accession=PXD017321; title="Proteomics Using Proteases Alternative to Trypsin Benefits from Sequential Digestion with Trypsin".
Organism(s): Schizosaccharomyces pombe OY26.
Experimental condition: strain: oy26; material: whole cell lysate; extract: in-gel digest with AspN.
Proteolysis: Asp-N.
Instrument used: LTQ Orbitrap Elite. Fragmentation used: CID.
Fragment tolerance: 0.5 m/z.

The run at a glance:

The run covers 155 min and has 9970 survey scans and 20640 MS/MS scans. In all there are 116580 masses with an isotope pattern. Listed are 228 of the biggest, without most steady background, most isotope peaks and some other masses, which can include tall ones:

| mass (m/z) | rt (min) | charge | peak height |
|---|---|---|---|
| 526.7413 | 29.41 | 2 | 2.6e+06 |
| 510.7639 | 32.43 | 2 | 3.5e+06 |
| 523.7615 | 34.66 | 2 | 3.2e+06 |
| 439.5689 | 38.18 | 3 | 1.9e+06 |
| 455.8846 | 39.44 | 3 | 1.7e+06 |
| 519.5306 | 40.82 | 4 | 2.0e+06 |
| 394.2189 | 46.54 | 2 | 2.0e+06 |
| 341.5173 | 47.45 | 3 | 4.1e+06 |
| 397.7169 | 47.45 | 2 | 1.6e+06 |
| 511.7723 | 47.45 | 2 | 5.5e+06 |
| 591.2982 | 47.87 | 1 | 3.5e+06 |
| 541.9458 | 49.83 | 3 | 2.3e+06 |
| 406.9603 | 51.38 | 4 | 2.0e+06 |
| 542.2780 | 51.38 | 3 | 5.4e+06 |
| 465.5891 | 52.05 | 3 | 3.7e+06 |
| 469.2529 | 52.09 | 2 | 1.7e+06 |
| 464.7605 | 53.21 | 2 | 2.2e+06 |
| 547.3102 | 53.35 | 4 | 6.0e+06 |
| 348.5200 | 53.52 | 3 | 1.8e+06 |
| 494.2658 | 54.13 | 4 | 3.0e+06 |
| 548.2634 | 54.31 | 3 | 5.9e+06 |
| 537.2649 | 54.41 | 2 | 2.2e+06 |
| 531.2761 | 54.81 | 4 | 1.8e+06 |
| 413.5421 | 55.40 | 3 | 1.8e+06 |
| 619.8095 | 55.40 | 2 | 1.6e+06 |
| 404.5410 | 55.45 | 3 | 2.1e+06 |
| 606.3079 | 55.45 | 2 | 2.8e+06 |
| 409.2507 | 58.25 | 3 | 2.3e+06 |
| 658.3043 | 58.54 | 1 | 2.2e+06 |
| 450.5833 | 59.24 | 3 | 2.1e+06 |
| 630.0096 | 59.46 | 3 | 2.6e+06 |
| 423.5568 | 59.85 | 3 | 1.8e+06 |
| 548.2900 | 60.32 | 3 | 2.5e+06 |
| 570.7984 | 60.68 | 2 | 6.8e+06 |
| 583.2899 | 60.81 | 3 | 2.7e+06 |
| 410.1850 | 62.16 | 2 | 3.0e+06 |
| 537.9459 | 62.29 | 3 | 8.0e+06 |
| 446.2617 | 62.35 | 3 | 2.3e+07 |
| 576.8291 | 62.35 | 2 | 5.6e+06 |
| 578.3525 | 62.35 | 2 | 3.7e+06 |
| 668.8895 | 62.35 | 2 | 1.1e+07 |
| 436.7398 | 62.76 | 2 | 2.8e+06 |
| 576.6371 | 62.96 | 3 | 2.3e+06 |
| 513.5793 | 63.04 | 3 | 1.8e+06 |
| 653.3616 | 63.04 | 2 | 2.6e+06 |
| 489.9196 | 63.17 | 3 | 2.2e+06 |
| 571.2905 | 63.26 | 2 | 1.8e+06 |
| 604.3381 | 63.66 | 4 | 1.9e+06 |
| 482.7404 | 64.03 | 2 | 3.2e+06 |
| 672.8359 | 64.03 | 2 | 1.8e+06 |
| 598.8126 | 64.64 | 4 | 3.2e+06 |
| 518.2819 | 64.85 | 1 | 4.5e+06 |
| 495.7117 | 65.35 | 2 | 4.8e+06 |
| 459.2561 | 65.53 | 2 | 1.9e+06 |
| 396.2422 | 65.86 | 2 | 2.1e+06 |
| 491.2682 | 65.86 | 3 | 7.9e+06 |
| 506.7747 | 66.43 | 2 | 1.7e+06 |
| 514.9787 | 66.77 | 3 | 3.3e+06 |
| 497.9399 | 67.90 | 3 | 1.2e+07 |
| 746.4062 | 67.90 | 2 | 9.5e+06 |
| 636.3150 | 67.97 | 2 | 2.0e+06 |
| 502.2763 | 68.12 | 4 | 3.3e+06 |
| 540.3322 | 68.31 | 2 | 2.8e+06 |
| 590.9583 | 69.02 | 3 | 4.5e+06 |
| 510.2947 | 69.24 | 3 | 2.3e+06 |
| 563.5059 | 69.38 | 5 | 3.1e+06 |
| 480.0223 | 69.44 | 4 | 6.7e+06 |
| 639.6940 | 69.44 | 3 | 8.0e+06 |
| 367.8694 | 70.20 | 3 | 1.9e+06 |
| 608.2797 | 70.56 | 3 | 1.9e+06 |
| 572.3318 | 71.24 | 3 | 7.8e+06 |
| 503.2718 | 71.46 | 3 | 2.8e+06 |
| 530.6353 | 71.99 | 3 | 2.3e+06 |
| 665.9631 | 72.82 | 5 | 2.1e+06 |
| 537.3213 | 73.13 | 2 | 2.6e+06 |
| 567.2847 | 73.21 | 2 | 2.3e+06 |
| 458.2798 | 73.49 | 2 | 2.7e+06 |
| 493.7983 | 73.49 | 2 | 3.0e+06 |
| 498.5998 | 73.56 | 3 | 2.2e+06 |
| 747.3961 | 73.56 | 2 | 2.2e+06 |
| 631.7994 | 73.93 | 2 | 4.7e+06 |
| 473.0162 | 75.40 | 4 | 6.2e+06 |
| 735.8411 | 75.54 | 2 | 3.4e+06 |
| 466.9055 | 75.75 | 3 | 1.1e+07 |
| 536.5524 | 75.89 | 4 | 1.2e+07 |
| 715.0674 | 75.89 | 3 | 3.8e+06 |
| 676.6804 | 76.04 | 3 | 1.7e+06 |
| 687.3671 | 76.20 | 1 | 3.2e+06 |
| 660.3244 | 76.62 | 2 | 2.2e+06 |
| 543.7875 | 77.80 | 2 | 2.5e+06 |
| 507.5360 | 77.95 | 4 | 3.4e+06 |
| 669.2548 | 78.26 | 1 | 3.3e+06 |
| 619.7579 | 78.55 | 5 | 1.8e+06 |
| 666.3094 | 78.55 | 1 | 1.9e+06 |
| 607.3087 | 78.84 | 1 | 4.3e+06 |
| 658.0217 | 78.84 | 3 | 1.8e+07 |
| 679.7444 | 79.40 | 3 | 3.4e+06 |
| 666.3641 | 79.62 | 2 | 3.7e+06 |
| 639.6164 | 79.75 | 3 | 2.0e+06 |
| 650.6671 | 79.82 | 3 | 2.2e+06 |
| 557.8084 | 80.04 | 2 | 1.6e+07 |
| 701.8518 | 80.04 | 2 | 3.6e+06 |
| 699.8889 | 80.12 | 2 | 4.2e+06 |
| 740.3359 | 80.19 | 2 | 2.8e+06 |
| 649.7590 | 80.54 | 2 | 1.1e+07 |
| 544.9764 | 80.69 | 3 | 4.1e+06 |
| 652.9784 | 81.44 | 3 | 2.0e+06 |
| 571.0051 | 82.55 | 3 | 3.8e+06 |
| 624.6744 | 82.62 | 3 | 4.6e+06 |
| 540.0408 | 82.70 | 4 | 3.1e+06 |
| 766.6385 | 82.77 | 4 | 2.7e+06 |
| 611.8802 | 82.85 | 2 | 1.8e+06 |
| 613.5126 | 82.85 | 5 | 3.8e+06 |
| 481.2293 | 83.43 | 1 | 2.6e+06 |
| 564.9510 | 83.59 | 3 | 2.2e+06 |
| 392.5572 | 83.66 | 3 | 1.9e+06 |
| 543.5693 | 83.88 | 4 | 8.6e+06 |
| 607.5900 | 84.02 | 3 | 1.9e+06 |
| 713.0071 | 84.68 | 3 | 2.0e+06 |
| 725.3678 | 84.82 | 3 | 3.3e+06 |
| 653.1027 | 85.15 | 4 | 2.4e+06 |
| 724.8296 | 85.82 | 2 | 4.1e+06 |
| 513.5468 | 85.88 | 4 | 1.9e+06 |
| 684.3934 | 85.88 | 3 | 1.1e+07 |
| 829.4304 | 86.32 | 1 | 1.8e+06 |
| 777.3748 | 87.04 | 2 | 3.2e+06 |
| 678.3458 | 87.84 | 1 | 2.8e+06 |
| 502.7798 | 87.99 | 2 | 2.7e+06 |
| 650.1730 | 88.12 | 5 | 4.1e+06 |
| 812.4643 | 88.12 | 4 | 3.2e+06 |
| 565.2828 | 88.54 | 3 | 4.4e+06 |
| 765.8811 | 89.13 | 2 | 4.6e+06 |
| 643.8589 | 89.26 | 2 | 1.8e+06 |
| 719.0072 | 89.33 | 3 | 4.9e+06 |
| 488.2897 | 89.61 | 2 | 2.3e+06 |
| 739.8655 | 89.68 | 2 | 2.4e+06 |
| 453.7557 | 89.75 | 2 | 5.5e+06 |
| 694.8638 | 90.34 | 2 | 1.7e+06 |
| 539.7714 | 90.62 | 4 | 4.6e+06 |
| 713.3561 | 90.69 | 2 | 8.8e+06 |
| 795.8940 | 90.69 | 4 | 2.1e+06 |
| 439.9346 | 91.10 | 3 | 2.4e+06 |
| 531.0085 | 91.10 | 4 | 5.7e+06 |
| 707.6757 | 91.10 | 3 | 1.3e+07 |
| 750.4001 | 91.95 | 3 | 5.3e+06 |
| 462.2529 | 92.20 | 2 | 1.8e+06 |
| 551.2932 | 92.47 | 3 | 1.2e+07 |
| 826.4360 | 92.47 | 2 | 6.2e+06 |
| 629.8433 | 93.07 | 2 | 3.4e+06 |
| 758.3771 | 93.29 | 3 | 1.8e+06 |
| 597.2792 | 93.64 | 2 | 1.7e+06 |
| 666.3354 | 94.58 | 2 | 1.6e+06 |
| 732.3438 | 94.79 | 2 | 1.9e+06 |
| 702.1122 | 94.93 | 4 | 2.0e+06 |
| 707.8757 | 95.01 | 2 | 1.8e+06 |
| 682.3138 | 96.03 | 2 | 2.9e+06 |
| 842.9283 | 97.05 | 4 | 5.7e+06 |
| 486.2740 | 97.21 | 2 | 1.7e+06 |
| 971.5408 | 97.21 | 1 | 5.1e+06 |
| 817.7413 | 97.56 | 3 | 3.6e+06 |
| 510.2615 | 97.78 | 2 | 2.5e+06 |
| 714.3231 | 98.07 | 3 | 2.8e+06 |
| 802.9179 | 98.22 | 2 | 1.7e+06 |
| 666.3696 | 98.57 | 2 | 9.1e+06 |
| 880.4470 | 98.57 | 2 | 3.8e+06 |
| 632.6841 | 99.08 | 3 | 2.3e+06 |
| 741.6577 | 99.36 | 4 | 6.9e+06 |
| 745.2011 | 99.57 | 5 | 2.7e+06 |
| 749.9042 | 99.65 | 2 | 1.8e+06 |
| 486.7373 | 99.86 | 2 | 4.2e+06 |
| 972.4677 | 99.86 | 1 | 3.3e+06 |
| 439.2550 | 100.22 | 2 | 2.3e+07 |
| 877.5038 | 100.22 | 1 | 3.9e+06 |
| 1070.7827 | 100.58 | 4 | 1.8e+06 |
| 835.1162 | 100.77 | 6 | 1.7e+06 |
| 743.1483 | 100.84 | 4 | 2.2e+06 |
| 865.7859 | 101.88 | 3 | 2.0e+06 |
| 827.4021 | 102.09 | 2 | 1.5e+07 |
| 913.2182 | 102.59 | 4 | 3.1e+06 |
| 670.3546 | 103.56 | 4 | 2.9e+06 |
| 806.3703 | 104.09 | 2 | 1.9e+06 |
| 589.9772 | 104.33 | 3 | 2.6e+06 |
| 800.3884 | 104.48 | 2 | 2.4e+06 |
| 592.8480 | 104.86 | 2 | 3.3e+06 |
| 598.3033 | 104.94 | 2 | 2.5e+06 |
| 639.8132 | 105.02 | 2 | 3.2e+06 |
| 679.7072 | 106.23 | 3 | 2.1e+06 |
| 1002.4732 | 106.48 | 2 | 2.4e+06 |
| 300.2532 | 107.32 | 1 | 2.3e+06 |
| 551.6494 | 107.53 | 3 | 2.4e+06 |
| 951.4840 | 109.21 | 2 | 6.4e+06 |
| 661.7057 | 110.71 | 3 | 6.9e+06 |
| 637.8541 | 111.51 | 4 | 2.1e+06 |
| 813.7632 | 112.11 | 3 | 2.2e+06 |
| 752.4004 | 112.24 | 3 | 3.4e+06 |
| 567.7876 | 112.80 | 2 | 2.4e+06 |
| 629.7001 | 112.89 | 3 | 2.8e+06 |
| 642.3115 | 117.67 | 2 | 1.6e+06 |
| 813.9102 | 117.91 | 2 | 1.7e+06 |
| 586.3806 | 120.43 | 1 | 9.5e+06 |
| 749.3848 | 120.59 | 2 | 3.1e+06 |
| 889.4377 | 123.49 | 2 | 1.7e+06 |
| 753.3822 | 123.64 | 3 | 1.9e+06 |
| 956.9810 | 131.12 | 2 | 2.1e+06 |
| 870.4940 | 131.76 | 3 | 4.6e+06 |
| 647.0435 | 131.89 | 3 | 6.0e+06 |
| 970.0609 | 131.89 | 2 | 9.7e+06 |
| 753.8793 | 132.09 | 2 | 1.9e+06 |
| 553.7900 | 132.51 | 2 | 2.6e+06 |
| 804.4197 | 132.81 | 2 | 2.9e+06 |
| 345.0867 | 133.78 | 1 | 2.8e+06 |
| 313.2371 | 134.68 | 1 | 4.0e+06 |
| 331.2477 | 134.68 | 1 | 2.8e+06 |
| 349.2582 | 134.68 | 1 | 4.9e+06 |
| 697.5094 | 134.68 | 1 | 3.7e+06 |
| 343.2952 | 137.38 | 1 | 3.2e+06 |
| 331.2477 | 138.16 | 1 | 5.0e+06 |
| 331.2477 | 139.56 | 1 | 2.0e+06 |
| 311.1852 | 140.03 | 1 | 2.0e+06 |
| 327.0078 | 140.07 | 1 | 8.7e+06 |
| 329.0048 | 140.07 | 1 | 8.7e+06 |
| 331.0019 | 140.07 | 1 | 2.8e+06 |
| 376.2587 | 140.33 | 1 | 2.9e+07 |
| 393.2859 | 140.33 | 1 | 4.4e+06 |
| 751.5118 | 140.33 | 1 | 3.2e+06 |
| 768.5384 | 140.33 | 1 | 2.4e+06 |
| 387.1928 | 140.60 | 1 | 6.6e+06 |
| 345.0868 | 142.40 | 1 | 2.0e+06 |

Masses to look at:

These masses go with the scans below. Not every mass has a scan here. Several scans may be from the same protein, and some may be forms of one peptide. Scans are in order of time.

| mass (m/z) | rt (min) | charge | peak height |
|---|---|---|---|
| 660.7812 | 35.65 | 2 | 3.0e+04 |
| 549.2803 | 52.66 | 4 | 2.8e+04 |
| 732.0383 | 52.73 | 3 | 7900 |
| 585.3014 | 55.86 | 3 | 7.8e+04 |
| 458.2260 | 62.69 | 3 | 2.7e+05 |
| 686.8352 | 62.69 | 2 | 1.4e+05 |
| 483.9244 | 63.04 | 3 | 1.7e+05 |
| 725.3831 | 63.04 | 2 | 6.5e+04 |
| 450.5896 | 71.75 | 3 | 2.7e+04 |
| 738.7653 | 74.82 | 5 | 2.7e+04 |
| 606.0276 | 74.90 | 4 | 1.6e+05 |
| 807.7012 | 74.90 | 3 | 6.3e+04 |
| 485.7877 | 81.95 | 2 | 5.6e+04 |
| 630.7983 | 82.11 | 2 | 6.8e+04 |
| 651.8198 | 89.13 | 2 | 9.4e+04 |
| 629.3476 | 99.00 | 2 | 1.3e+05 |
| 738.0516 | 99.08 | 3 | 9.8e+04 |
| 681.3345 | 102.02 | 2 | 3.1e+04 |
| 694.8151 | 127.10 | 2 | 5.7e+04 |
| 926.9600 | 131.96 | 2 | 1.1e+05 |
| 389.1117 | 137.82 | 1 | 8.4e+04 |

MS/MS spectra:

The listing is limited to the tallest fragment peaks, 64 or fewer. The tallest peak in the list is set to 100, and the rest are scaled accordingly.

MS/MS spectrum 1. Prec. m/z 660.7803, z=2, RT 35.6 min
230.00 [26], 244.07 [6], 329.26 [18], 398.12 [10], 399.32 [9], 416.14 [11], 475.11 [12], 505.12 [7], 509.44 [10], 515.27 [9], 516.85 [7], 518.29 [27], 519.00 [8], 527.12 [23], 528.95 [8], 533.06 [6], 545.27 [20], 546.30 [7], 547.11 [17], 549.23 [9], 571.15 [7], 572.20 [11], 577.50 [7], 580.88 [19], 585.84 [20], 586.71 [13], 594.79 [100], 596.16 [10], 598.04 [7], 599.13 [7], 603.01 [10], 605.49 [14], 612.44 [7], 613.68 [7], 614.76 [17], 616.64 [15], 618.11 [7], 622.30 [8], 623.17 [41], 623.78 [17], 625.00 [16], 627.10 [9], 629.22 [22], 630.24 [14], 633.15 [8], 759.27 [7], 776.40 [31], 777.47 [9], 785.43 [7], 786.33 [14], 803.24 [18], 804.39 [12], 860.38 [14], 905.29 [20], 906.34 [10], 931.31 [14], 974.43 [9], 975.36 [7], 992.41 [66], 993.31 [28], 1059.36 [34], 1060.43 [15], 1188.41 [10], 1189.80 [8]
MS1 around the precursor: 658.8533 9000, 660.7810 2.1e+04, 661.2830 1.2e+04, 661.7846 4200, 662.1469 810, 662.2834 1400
Fragment assignments: 594.79 is b10^2, 992.41 is y9, 623.17 is b11^2, 1059.36 is b9, 776.40 is y7, 993.31 is y9+i, 518.29 is y5, 230.00 is b2, 527.12 is b5-18, 629.22 is y6-18, 545.27 is b5, 905.29 is y8, 803.24 is b7, 329.26 is b3, 1060.43 is b9+i, 931.31 is b8, 786.33 is b7-17, 804.39 is b7+i, 416.14 is b4, 398.12 is b4-18, 906.34 is y8+i, 1188.41 is b10, 974.43 is y9-18, 777.47 is y7+i, 785.43 is b7-18, 759.27 is y7-17, 244.07 is y3-18
Top hit: DNVSEEEKQEGG [near certain, 99%]
Source protein: Ribonucleoside-diphosphate reductase small chain (suc22, P36603)

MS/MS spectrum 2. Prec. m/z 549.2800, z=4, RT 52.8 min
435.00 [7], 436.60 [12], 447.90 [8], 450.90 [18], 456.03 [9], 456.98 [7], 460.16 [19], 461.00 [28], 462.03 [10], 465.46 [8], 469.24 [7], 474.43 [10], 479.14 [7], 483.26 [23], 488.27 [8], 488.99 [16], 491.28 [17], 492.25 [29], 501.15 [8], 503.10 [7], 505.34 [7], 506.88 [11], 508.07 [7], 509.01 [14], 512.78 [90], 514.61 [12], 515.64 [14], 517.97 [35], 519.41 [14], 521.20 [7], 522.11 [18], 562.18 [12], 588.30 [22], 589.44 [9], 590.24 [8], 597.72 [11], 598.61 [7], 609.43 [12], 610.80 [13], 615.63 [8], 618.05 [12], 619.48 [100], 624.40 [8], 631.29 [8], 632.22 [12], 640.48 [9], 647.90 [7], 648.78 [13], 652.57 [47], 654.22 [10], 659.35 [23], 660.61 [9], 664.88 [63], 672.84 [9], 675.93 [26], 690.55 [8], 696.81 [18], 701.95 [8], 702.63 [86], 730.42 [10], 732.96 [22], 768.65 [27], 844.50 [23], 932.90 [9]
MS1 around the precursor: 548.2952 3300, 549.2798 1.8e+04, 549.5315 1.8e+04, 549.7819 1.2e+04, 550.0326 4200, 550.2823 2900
Fragment assignments: 619.48 is b10^2, 512.78 is b13^3, 702.63 is b18^3, 664.88 is b17^3, 768.65 is b13^2, 675.93 is b11^2, 844.50 is y8, 659.35 is y6, 588.30 is y5, 732.96 is b12^2, 460.16 is y4, 562.18 is b9^2, 730.42 is y7, 589.44 is y5+i, 501.15 is b4-17, 505.34 is b8^2
Top hit: DKHHQTYVNNLNAAQEKLA [near certain, 99%]
Source protein: Superoxide dismutase [Mn], mitochondrial (sod2, Q9UQX0)

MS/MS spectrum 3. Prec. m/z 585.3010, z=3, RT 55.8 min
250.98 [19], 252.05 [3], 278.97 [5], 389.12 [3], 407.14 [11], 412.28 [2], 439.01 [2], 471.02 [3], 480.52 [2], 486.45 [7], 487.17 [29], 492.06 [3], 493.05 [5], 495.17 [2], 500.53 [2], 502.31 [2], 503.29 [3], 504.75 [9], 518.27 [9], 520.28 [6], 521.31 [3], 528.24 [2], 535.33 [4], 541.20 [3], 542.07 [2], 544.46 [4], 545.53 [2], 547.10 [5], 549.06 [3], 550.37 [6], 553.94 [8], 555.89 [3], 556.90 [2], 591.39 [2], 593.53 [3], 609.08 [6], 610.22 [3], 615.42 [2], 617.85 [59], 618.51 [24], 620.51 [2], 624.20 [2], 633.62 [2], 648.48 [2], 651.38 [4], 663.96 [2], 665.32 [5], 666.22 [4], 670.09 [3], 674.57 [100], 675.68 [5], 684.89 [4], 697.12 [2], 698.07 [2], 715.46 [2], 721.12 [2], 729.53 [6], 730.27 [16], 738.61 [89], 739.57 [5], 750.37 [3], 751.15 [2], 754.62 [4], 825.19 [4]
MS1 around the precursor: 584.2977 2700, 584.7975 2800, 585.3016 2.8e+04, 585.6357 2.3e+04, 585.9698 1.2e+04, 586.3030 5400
Fragment assignments: 674.57 is y13^2, 738.61 is y14^2, 617.85 is y12^2, 250.98 is a2, 730.27 is b7-17, 407.14 is b3, 504.75 is y9^2, 520.28 is b4, 278.97 is b2
Top hit: DYQIAGVMSGTKRAEK [near certain, 99%]
Source protein: Ribonucleoside-diphosphate reductase small chain (suc22, P36603)

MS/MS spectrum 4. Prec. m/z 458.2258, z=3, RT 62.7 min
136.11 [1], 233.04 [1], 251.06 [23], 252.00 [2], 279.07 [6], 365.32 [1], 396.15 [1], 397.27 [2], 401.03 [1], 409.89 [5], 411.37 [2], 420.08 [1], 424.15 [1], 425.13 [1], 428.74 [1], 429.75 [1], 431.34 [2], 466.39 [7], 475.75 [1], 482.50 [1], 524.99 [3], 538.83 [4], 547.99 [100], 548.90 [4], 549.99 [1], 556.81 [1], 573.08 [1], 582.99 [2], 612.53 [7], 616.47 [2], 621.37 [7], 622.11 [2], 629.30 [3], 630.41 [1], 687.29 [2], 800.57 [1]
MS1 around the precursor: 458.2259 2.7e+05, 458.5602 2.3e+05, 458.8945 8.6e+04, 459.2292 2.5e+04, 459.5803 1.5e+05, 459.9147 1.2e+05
Fragment assignments: 547.99 is y9^2, 251.06 is a2, 466.39 is y8^2, 621.37 is b10^2, 279.07 is b2, 409.89 is y7^2, 538.83 is y9-18^2, 629.30 is y10^2
Top hit: DYYLGKKEDEL [near certain, 99%]
Source protein: Ribonucleoside-diphosphate reductase small chain (suc22, P36603)

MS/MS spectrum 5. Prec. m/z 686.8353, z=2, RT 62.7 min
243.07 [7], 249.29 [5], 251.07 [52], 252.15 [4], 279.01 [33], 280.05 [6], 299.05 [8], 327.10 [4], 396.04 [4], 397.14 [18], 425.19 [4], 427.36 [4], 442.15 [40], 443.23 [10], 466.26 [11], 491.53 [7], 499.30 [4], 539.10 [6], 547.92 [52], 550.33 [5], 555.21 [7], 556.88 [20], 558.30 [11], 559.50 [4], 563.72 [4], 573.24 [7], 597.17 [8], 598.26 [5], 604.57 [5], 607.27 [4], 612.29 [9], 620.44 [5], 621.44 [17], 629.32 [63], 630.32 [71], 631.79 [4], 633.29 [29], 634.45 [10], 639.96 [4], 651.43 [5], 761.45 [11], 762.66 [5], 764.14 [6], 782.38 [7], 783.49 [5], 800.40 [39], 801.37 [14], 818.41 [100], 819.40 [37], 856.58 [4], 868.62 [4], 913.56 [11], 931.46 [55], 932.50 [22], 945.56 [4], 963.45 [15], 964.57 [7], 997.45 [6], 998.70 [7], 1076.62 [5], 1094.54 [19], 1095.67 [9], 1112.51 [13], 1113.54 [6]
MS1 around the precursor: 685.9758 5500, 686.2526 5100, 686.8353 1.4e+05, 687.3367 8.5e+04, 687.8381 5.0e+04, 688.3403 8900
The same neutral mass as scan 4, in a different charge state and at about the same time. Shared peaks include that scan's b2, b10^2, y8^2, y9^2 and y10^2.
Fragment assignments: 818.41 is y7, 629.32 is y10^2, 931.46 is y8, 547.92 is y9^2, 251.07 is a2, 442.15 is b3, 819.40 is y7+i, 279.01 is b2, 633.29 is y5, 932.50 is y8+i, 556.88 is b9^2, 1094.54 is y9, 621.44 is b10^2, 1112.51 is b9, 913.56 is y8-18, 761.45 is y6, 466.26 is y8^2, 634.45 is y5+i, 443.23 is b3+i, 1095.67 is y9+i, 612.29 is b5, 555.21 is b4, 243.07 is y2-18, 1113.54 is b9+i, 997.45 is b8, 1076.62 is y9-18
Top hit: DYYLGKKEDEL [near certain, 99%]
Source protein: Ribonucleoside-diphosphate reductase small chain (suc22, P36603)

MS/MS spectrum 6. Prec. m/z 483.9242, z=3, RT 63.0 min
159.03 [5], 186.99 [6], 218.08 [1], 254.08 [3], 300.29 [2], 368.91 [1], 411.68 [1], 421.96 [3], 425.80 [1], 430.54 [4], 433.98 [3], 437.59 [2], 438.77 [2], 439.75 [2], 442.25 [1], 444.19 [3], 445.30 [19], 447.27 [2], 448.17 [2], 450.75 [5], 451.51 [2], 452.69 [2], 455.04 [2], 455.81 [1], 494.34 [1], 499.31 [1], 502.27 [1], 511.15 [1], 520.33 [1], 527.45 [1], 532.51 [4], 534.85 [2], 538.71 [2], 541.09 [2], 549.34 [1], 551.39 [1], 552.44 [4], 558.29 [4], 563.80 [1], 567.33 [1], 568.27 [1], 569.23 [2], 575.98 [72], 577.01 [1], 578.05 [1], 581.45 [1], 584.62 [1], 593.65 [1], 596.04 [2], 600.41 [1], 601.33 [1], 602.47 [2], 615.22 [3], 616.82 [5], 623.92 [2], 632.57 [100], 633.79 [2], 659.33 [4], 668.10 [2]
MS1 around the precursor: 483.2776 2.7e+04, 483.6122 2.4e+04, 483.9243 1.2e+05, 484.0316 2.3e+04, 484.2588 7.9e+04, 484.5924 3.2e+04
Fragment assignments: 632.57 is y11^2, 575.98 is y10^2, 186.99 is b2, 159.03 is a2, 616.82 is b11^2, 450.75 is y8^2, 532.51 is y9^2, 558.29 is y5, 552.44 is b10^2, 444.19 is y4
Top hit: DAISYITKNPEAK [near certain, 99%]
Source protein: Putative acyl carrier protein, mitochondrial (SPAC4H3.09, Q10217)

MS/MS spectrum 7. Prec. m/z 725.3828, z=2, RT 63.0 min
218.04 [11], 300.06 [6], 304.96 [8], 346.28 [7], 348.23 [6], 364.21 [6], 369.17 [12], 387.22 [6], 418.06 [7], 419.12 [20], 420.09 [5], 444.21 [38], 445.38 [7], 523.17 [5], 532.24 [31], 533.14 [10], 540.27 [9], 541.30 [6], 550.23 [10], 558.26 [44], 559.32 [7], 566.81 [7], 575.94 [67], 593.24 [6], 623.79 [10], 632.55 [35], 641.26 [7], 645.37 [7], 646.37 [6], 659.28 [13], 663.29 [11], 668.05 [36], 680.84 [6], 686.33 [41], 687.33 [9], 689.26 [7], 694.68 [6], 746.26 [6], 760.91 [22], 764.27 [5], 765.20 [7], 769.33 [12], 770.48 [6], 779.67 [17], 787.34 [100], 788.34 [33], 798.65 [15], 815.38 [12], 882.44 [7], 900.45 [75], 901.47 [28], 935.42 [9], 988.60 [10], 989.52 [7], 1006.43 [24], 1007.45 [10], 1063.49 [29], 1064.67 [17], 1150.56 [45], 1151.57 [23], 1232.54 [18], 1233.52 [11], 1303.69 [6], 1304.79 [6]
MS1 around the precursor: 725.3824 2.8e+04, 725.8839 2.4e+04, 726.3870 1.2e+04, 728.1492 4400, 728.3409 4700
The same neutral mass as scan 6, in a different charge state and at about the same time. Shared peaks include scan 6's y4, y5, y10^2 and y11^2.
Fragment assignments: 787.34 is y7, 900.45 is y8, 575.94 is y10^2, 1150.56 is y10, 558.26 is y5, 686.33 is y6, 444.21 is y4, 668.05 is y12^2, 632.55 is y11^2, 788.34 is y7+i, 532.24 is y9^2 or b5-18, 1063.49 is y9, 901.47 is y8+i, 1006.43 is b9, 1151.57 is y10+i, 1232.54 is b11, 1064.67 is y9+i, 769.33 is y7-18, 369.17 is b4-18, 218.04 is y2, 663.29 is b6, 1233.52 is b11+i, 1007.45 is b9+i, 550.23 is b5, 687.33 is y6+i, 540.27 is y5-18, 559.32 is y5+i, 566.81 is y10-18^2, 645.37 is b6-18, 882.44 is y8-18, 445.38 is y4+i, 1303.69 is b12, 770.48 is y7-18+i, 1304.79 is b12+i, 746.26 is b7-18, 387.22 is b4, 300.06 is b3, 764.27 is b7
Top hit: DAISYITKNPEAK [near certain, 99%]
Source protein: Putative acyl carrier protein, mitochondrial (SPAC4H3.09, Q10217)

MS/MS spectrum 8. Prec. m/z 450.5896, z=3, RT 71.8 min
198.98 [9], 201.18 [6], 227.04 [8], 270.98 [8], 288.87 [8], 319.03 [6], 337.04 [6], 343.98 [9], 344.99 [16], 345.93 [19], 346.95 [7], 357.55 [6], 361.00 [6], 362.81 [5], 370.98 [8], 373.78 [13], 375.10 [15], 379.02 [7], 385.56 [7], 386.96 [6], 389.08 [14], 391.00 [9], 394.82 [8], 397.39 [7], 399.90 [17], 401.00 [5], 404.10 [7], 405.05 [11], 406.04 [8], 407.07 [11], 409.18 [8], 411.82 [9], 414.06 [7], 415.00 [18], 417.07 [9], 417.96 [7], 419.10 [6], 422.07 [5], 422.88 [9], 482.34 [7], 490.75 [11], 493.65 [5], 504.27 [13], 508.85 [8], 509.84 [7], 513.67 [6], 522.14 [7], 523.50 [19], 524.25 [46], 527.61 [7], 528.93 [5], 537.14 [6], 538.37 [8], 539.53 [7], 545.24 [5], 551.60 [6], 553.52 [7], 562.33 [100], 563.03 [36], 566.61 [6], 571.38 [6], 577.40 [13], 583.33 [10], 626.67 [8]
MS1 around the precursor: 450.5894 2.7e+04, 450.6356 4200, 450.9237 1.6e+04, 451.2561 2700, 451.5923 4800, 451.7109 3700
Fragment assignments: no ion series assigned
Top hit: unassigned

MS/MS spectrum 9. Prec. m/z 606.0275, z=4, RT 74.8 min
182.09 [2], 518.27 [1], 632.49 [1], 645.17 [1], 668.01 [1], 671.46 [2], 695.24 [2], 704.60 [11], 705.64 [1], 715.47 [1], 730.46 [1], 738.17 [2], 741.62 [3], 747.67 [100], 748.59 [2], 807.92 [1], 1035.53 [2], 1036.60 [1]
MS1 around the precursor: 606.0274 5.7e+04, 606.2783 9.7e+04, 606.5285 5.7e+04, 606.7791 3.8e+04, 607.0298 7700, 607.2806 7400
Fragment assignments: 747.67 is b19^3, 704.60 is b18^3, 671.46 is b17^3
Top hit: GLEHLEEFSYPKEHGEEVEY [very likely, 90%]
Source protein: Ribonucleoside-diphosphate reductase small chain (suc22, P36603)

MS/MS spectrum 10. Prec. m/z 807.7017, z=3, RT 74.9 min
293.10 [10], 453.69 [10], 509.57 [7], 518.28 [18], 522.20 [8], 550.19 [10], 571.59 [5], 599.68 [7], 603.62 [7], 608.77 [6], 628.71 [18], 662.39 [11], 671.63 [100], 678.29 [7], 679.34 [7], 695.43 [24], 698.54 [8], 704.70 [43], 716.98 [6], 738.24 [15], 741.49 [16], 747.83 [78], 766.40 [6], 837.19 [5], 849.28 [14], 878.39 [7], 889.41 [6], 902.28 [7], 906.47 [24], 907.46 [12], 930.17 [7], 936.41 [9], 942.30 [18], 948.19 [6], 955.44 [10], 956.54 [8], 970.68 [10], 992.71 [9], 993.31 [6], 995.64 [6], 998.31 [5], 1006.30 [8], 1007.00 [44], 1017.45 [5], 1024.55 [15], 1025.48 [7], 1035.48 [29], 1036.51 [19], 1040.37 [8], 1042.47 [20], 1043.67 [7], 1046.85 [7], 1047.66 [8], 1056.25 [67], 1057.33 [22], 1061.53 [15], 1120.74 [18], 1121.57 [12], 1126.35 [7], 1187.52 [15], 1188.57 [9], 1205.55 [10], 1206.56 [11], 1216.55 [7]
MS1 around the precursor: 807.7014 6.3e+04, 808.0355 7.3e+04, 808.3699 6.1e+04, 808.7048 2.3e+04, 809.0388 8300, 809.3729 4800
Same neutral mass as scan 9, at another charge and at about the same time. Shared peaks include that scan's b17^3, b18^3 and b19^3.
Fragment assignments: 671.63 is b17^3, 747.83 is b19^3, 1056.25 is b18^2, 704.70 is b18^3, 1042.47 is b9, 942.30 is b16^2, 1120.74 is b19^2, 1024.55 is b9-18, 1061.53 is y17^2, 1187.52 is b10-18, 849.28 is b14^2, 662.39 is y16^3 or b6-17, 1205.55 is b10, 293.10 is y2-18, 550.19 is b5, 955.44 is b8, 1188.57 is b10-18+i, 936.41 is y15^2, 1006.30 is b17^2, 1025.48 is b9-18+i, 1216.55 is y10, 1043.67 is b9+i, 603.62 is b10^2, 608.77 is y10^2
Top hit: GLEHLEEFSYPKEHGEEVEY [near certain, 99%]
Source protein: Ribonucleoside-diphosphate reductase small chain (suc22, P36603)

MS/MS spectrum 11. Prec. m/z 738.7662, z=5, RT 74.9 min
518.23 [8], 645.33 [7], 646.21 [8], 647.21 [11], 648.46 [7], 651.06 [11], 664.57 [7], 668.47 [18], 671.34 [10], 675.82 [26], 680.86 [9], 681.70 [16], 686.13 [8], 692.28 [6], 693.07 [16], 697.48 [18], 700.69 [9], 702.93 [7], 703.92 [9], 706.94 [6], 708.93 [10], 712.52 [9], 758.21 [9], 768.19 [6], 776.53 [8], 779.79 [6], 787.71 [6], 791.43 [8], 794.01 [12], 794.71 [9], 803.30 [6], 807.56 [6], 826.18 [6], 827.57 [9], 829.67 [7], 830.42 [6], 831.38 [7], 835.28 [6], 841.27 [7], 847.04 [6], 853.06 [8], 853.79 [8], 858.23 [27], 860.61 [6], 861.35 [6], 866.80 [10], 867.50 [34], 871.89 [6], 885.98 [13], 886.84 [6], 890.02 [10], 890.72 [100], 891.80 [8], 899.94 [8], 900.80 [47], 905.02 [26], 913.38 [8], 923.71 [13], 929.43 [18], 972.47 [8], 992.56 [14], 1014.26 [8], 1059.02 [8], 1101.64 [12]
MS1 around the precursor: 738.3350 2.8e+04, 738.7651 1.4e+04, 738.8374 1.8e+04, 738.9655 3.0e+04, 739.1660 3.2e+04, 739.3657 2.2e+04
Fragment assignments: 867.50 is b22^3, 929.43 is b24^3, 992.56 is y9, 647.21 is y6, 866.80 is b15^2, 703.92 is b18^3, 972.47 is b25^3 or b17-18^2, 518.23 is y5
Top hit: DSEQGVRKIYVKSIKETFNFDNVSEEEKQEGG [very likely, 90%]
Source protein: Ribonucleoside-diphosphate reductase small chain (suc22, P36603)

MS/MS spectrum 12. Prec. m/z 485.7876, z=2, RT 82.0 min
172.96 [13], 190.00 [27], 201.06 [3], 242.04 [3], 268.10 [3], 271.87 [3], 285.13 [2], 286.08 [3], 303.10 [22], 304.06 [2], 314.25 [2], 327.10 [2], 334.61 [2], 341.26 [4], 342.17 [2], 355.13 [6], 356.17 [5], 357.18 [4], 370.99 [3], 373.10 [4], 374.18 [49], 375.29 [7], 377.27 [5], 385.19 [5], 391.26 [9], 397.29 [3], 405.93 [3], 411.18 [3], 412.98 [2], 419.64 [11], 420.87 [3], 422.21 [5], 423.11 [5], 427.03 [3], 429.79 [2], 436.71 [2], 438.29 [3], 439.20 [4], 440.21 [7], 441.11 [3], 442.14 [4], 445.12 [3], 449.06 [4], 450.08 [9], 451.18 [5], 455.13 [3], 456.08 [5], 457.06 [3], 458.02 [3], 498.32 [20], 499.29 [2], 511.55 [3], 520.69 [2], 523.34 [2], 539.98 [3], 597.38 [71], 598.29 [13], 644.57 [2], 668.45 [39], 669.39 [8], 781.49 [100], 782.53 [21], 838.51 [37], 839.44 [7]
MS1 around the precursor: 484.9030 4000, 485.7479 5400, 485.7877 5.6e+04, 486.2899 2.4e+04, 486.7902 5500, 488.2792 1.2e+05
Fragment assignments: 781.49 is b7, 597.38 is b5, 374.18 is y4, 668.45 is b6, 838.51 is b8, 190.00 is y2, 303.10 is y3, 782.53 is b7+i, 498.32 is b4, 172.96 is y2-17, 598.29 is b5+i, 391.26 is b7^2, 669.39 is b6+i, 839.44 is b8+i, 375.29 is y4+i, 385.19 is b3, 285.13 is y3-18, 499.29 is b4+i
Top hit: DRLLVALGN [near certain, 99%]
Source protein: Ribonucleoside-diphosphate reductase small chain (suc22, P36603)

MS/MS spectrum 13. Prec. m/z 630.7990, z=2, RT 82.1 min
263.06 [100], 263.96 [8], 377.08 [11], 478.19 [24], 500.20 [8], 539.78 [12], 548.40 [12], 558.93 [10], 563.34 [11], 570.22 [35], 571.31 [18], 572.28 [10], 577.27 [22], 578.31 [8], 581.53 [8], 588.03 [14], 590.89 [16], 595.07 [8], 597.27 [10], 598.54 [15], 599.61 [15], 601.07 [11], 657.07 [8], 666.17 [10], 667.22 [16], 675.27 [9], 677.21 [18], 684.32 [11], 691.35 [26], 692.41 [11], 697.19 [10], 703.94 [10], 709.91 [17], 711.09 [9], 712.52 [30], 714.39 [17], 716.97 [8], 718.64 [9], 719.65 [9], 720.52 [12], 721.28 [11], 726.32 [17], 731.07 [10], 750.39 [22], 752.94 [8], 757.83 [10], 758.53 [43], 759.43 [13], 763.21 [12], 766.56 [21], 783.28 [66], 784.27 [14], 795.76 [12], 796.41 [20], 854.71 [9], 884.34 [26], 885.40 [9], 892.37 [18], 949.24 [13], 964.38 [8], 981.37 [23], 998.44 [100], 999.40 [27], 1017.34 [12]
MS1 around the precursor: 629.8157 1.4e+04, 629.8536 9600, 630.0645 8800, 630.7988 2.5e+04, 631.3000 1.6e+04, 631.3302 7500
Fragment assignments: 998.44 is b8, 263.06 is y2, 783.28 is b6, 570.22 is b4, 884.34 is b7, 691.35 is y6, 478.19 is y4, 981.37 is b8-17, 577.27 is y5, 571.31 is b4+i, 667.22 is b5-17, 784.27 is b6+i, 1017.34 is y8, 377.08 is y3, 692.41 is y6+i, 684.32 is b5, 885.40 is b7+i, 578.31 is y5+i
Top hit: DKYYNVTNPF [near certain, 99%]
Source protein: Ribonucleoside-diphosphate reductase small chain (suc22, P36603)

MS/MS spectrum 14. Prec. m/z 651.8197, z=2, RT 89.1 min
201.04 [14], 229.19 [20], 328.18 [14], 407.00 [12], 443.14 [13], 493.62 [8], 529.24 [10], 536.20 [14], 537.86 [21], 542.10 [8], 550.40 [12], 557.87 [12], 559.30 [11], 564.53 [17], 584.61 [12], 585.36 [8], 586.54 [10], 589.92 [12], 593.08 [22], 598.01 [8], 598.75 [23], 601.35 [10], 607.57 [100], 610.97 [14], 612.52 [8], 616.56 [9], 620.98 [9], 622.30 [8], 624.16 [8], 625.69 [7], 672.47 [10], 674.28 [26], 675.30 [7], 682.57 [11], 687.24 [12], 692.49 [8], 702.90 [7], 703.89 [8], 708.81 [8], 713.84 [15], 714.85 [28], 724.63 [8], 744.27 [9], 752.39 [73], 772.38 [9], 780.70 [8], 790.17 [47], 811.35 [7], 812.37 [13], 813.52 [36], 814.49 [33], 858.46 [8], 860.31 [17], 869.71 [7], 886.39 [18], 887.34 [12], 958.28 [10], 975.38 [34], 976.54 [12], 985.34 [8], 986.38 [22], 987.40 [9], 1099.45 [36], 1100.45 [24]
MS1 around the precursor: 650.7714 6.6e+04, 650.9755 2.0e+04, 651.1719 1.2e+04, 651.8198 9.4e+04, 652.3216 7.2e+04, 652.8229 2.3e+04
Fragment assignments: 607.57 is b10^2, 1099.45 is b9, 975.38 is y8, 674.28 is y6, 1100.45 is b9+i, 986.38 is b8, 537.86 is y9^2, 229.19 is b2, 860.31 is y7, 328.18 is b3, 201.04 is a2, 443.14 is b4, 550.40 is b9^2, 976.54 is y8+i, 559.30 is y5, 987.40 is b8+i, 744.27 is b6, 675.30 is y6+i
Top hit: DLVDWDNKLNA [near certain, 99%]
Source protein: Ribonucleoside-diphosphate reductase small chain (suc22, P36603)

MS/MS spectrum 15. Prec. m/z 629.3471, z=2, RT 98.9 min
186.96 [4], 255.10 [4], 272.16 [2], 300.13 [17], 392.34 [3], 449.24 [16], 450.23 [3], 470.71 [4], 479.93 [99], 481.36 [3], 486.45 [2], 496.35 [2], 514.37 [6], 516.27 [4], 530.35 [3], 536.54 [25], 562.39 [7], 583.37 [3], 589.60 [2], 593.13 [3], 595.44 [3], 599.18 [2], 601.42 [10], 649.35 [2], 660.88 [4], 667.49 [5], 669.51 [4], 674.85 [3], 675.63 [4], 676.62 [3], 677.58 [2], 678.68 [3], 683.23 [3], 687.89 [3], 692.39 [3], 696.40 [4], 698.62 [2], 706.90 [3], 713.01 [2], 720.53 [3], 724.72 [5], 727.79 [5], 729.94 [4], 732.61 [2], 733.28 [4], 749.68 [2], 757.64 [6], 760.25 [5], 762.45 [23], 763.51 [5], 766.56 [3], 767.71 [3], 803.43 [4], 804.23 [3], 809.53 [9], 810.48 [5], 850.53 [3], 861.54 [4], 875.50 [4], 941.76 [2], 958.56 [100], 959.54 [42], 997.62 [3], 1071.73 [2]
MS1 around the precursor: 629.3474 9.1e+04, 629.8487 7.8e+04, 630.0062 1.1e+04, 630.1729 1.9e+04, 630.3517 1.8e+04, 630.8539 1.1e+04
Fragment assignments: 958.56 is y9, 479.93 is y9^2, 959.54 is y9+i, 536.54 is y10^2, 762.45 is y7, 300.13 is b3, 449.24 is y4, 809.53 is b8, 562.39 is y5, 810.48 is b8+i, 763.51 is y7+i, 861.54 is y8, 696.40 is b7, 450.23 is y4+i, 392.34 is y3, 997.62 is b10, 583.37 is b6, 1071.73 is y10, 496.35 is b5, 272.16 is a3
Top hit: DALPVSLLGMNK [near certain, 99%]
Source protein: Ribonucleoside-diphosphate reductase small chain (suc22, P36603)

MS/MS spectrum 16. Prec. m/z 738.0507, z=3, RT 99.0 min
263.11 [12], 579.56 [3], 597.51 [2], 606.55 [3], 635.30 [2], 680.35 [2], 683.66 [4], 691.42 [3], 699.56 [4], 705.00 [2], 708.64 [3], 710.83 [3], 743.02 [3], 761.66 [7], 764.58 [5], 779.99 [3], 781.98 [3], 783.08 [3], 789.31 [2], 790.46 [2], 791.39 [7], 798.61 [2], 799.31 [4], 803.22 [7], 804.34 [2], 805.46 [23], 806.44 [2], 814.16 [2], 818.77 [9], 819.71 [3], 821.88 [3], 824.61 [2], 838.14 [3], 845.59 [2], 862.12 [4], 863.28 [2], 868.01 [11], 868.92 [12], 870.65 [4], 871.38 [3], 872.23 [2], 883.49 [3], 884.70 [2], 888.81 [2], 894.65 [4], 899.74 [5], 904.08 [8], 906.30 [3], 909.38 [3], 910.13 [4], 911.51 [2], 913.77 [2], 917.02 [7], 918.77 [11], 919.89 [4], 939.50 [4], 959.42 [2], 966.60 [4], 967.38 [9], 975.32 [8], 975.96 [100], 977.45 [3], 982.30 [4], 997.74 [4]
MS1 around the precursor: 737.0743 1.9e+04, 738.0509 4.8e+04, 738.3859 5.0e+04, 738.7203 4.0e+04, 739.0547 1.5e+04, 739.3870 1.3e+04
Fragment assignments: 975.96 is b17^2, 263.11 is y2, 918.77 is b16^2, 868.01 is b15^2, 818.77 is b14^2, 967.38 is b17-17^2, 691.42 is y6
Top hit: DRLLVALGNDKYYNVTNPF [near certain, 99%]
Source protein: Ribonucleoside-diphosphate reductase small chain (suc22, P36603)

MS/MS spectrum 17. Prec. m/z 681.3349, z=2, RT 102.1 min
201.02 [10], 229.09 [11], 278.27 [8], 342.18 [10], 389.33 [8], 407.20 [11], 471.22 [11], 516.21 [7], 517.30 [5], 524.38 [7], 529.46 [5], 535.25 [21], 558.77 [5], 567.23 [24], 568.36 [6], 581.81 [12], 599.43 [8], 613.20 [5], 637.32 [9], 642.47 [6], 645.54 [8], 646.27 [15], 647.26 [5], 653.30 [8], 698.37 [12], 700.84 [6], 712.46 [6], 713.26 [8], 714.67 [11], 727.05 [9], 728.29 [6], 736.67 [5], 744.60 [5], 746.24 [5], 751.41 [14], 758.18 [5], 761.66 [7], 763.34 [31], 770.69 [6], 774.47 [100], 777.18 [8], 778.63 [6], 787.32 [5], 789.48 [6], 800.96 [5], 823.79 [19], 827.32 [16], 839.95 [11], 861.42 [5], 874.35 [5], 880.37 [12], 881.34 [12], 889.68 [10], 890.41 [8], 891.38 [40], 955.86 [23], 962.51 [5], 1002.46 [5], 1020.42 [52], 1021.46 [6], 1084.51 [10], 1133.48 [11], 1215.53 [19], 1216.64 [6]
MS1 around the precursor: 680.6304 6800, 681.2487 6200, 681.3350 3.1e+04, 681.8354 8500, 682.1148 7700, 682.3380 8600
Fragment assignments: 1020.42 is y8, 891.38 is y7, 763.34 is y6, 567.23 is y9^2, 535.25 is y4, 1215.53 is b10, 827.32 is b7, 646.27 is y5-18, 698.37 is b6, 407.20 is y3, 471.22 is b4, 229.09 is b2, 1133.48 is y9, 1084.51 is b9, 342.18 is b3, 201.02 is a2, 278.27 is y2, 1021.46 is y8+i, 1216.64 is b10+i, 1002.46 is y8-18, 746.24 is y6-17, 874.35 is y7-17
Top hit: DLIEQVEQEMK [near certain, 99%]
Source protein: SUR7 family protein pun1 (pun1, O13729)

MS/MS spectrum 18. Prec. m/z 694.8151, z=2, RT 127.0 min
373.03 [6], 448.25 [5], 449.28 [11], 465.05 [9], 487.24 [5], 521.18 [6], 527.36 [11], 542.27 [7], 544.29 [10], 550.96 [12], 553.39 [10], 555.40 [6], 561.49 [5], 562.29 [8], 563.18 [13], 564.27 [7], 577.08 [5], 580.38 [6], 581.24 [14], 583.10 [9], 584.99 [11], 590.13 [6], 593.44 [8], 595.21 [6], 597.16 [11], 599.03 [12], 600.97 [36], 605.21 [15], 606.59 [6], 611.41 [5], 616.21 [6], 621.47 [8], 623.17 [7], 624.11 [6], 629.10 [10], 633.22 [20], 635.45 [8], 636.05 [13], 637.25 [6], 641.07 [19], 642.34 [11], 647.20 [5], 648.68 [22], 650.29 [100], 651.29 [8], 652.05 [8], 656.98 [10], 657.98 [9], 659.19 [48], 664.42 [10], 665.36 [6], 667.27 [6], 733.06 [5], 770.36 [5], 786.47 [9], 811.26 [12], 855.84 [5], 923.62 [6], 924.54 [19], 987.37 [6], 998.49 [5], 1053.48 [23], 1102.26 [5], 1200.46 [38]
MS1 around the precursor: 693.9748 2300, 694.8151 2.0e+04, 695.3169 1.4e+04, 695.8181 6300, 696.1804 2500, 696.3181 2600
Fragment assignments: 1200.46 is b9, 1053.48 is b8, 924.54 is b7, 811.26 is b6, 465.05 is y4
Top hit: DLMC(+57.02)QYIEFVA [very likely, 90%]
Source protein: Ribonucleoside-diphosphate reductase small chain (suc22, P36603)

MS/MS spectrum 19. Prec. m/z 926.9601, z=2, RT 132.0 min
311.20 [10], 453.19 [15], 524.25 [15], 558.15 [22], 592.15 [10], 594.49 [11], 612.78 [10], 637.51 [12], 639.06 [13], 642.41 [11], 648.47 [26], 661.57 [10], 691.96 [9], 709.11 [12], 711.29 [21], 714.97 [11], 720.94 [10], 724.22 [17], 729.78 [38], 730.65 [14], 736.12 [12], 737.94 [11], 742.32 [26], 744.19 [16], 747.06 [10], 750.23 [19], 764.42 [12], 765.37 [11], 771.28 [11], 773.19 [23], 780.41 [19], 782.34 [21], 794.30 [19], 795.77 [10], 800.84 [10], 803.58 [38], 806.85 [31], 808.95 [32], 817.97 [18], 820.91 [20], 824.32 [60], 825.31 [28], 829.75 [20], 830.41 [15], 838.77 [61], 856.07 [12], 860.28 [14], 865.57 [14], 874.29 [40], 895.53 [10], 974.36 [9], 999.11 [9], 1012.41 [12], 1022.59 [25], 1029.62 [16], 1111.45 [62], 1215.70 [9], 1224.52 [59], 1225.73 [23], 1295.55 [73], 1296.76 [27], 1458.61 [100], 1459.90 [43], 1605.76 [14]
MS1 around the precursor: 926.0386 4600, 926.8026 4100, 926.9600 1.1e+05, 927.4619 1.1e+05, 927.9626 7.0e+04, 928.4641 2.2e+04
Fragment assignments: 1458.61 is b12, 1295.55 is b11, 1111.45 is b9, 838.77 is b14^2, 824.32 is b6, 1224.52 is b10, 874.29 is b15^2, 729.78 is b12^2, 803.58 is b13^2, 825.31 is b6+i, 742.32 is y7, 648.47 is b11^2, 558.15 is y5, 711.29 is b5, 1605.76 is b13, 1012.41 is b8, 612.78 is b10^2
Top hit: DERYFISTVLAYFAAS [near certain, 99%]
Source protein: Ribonucleoside-diphosphate reductase small chain (suc22, P36603)

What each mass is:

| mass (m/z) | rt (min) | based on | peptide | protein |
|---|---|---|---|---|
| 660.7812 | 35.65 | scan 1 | DNVSEEEKQEGG | suc22 |
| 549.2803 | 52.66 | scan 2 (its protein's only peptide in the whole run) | DKHHQTYVNNLNAAQEKLA | sod2 (rests on one peptide) |
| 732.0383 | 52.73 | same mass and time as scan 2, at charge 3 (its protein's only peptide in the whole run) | DKHHQTYVNNLNAAQEKLA | sod2 (rests on one peptide) |
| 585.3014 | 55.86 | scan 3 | DYQIAGVMSGTKRAEK | suc22 |
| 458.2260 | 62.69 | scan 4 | DYYLGKKEDEL | suc22 |
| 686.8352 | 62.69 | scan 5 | DYYLGKKEDEL | suc22 |
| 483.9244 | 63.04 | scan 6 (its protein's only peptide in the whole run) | DAISYITKNPEAK | SPAC4H3.09 (rests on one peptide) |
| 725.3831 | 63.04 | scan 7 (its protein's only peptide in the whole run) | DAISYITKNPEAK | SPAC4H3.09 (rests on one peptide) |
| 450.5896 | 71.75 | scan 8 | not assigned | - |
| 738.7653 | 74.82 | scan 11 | DSEQGVRKIYVKSIKETFNFDNVSEEEKQEGG | suc22 |
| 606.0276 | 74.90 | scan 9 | GLEHLEEFSYPKEHGEEVEY | suc22 |
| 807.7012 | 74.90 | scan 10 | GLEHLEEFSYPKEHGEEVEY | suc22 |
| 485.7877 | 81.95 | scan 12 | DRLLVALGN | suc22 |
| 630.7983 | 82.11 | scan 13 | DKYYNVTNPF | suc22 |
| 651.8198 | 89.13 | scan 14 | DLVDWDNKLNA | suc22 |
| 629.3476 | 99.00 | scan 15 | DALPVSLLGMNK | suc22 |
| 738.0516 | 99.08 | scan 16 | DRLLVALGNDKYYNVTNPF | suc22 |
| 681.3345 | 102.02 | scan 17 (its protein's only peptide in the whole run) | DLIEQVEQEMK | pun1 (rests on one peptide) |
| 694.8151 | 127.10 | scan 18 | DLMC(+57.02)QYIEFVA | suc22 |
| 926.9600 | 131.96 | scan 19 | DERYFISTVLAYFAAS | suc22 |
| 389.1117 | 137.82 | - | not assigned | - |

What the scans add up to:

- Scans 1, 3, 4, 5, 9, 10, 11, 12, 13, 14, 15, 16, 18 and 19: 12 peptides of Ribonucleoside-diphosphate reductase small chain (suc22, P36603). These scans cover residues 2-64, 108-134, 303-344 and 365-380 of its 391 residues.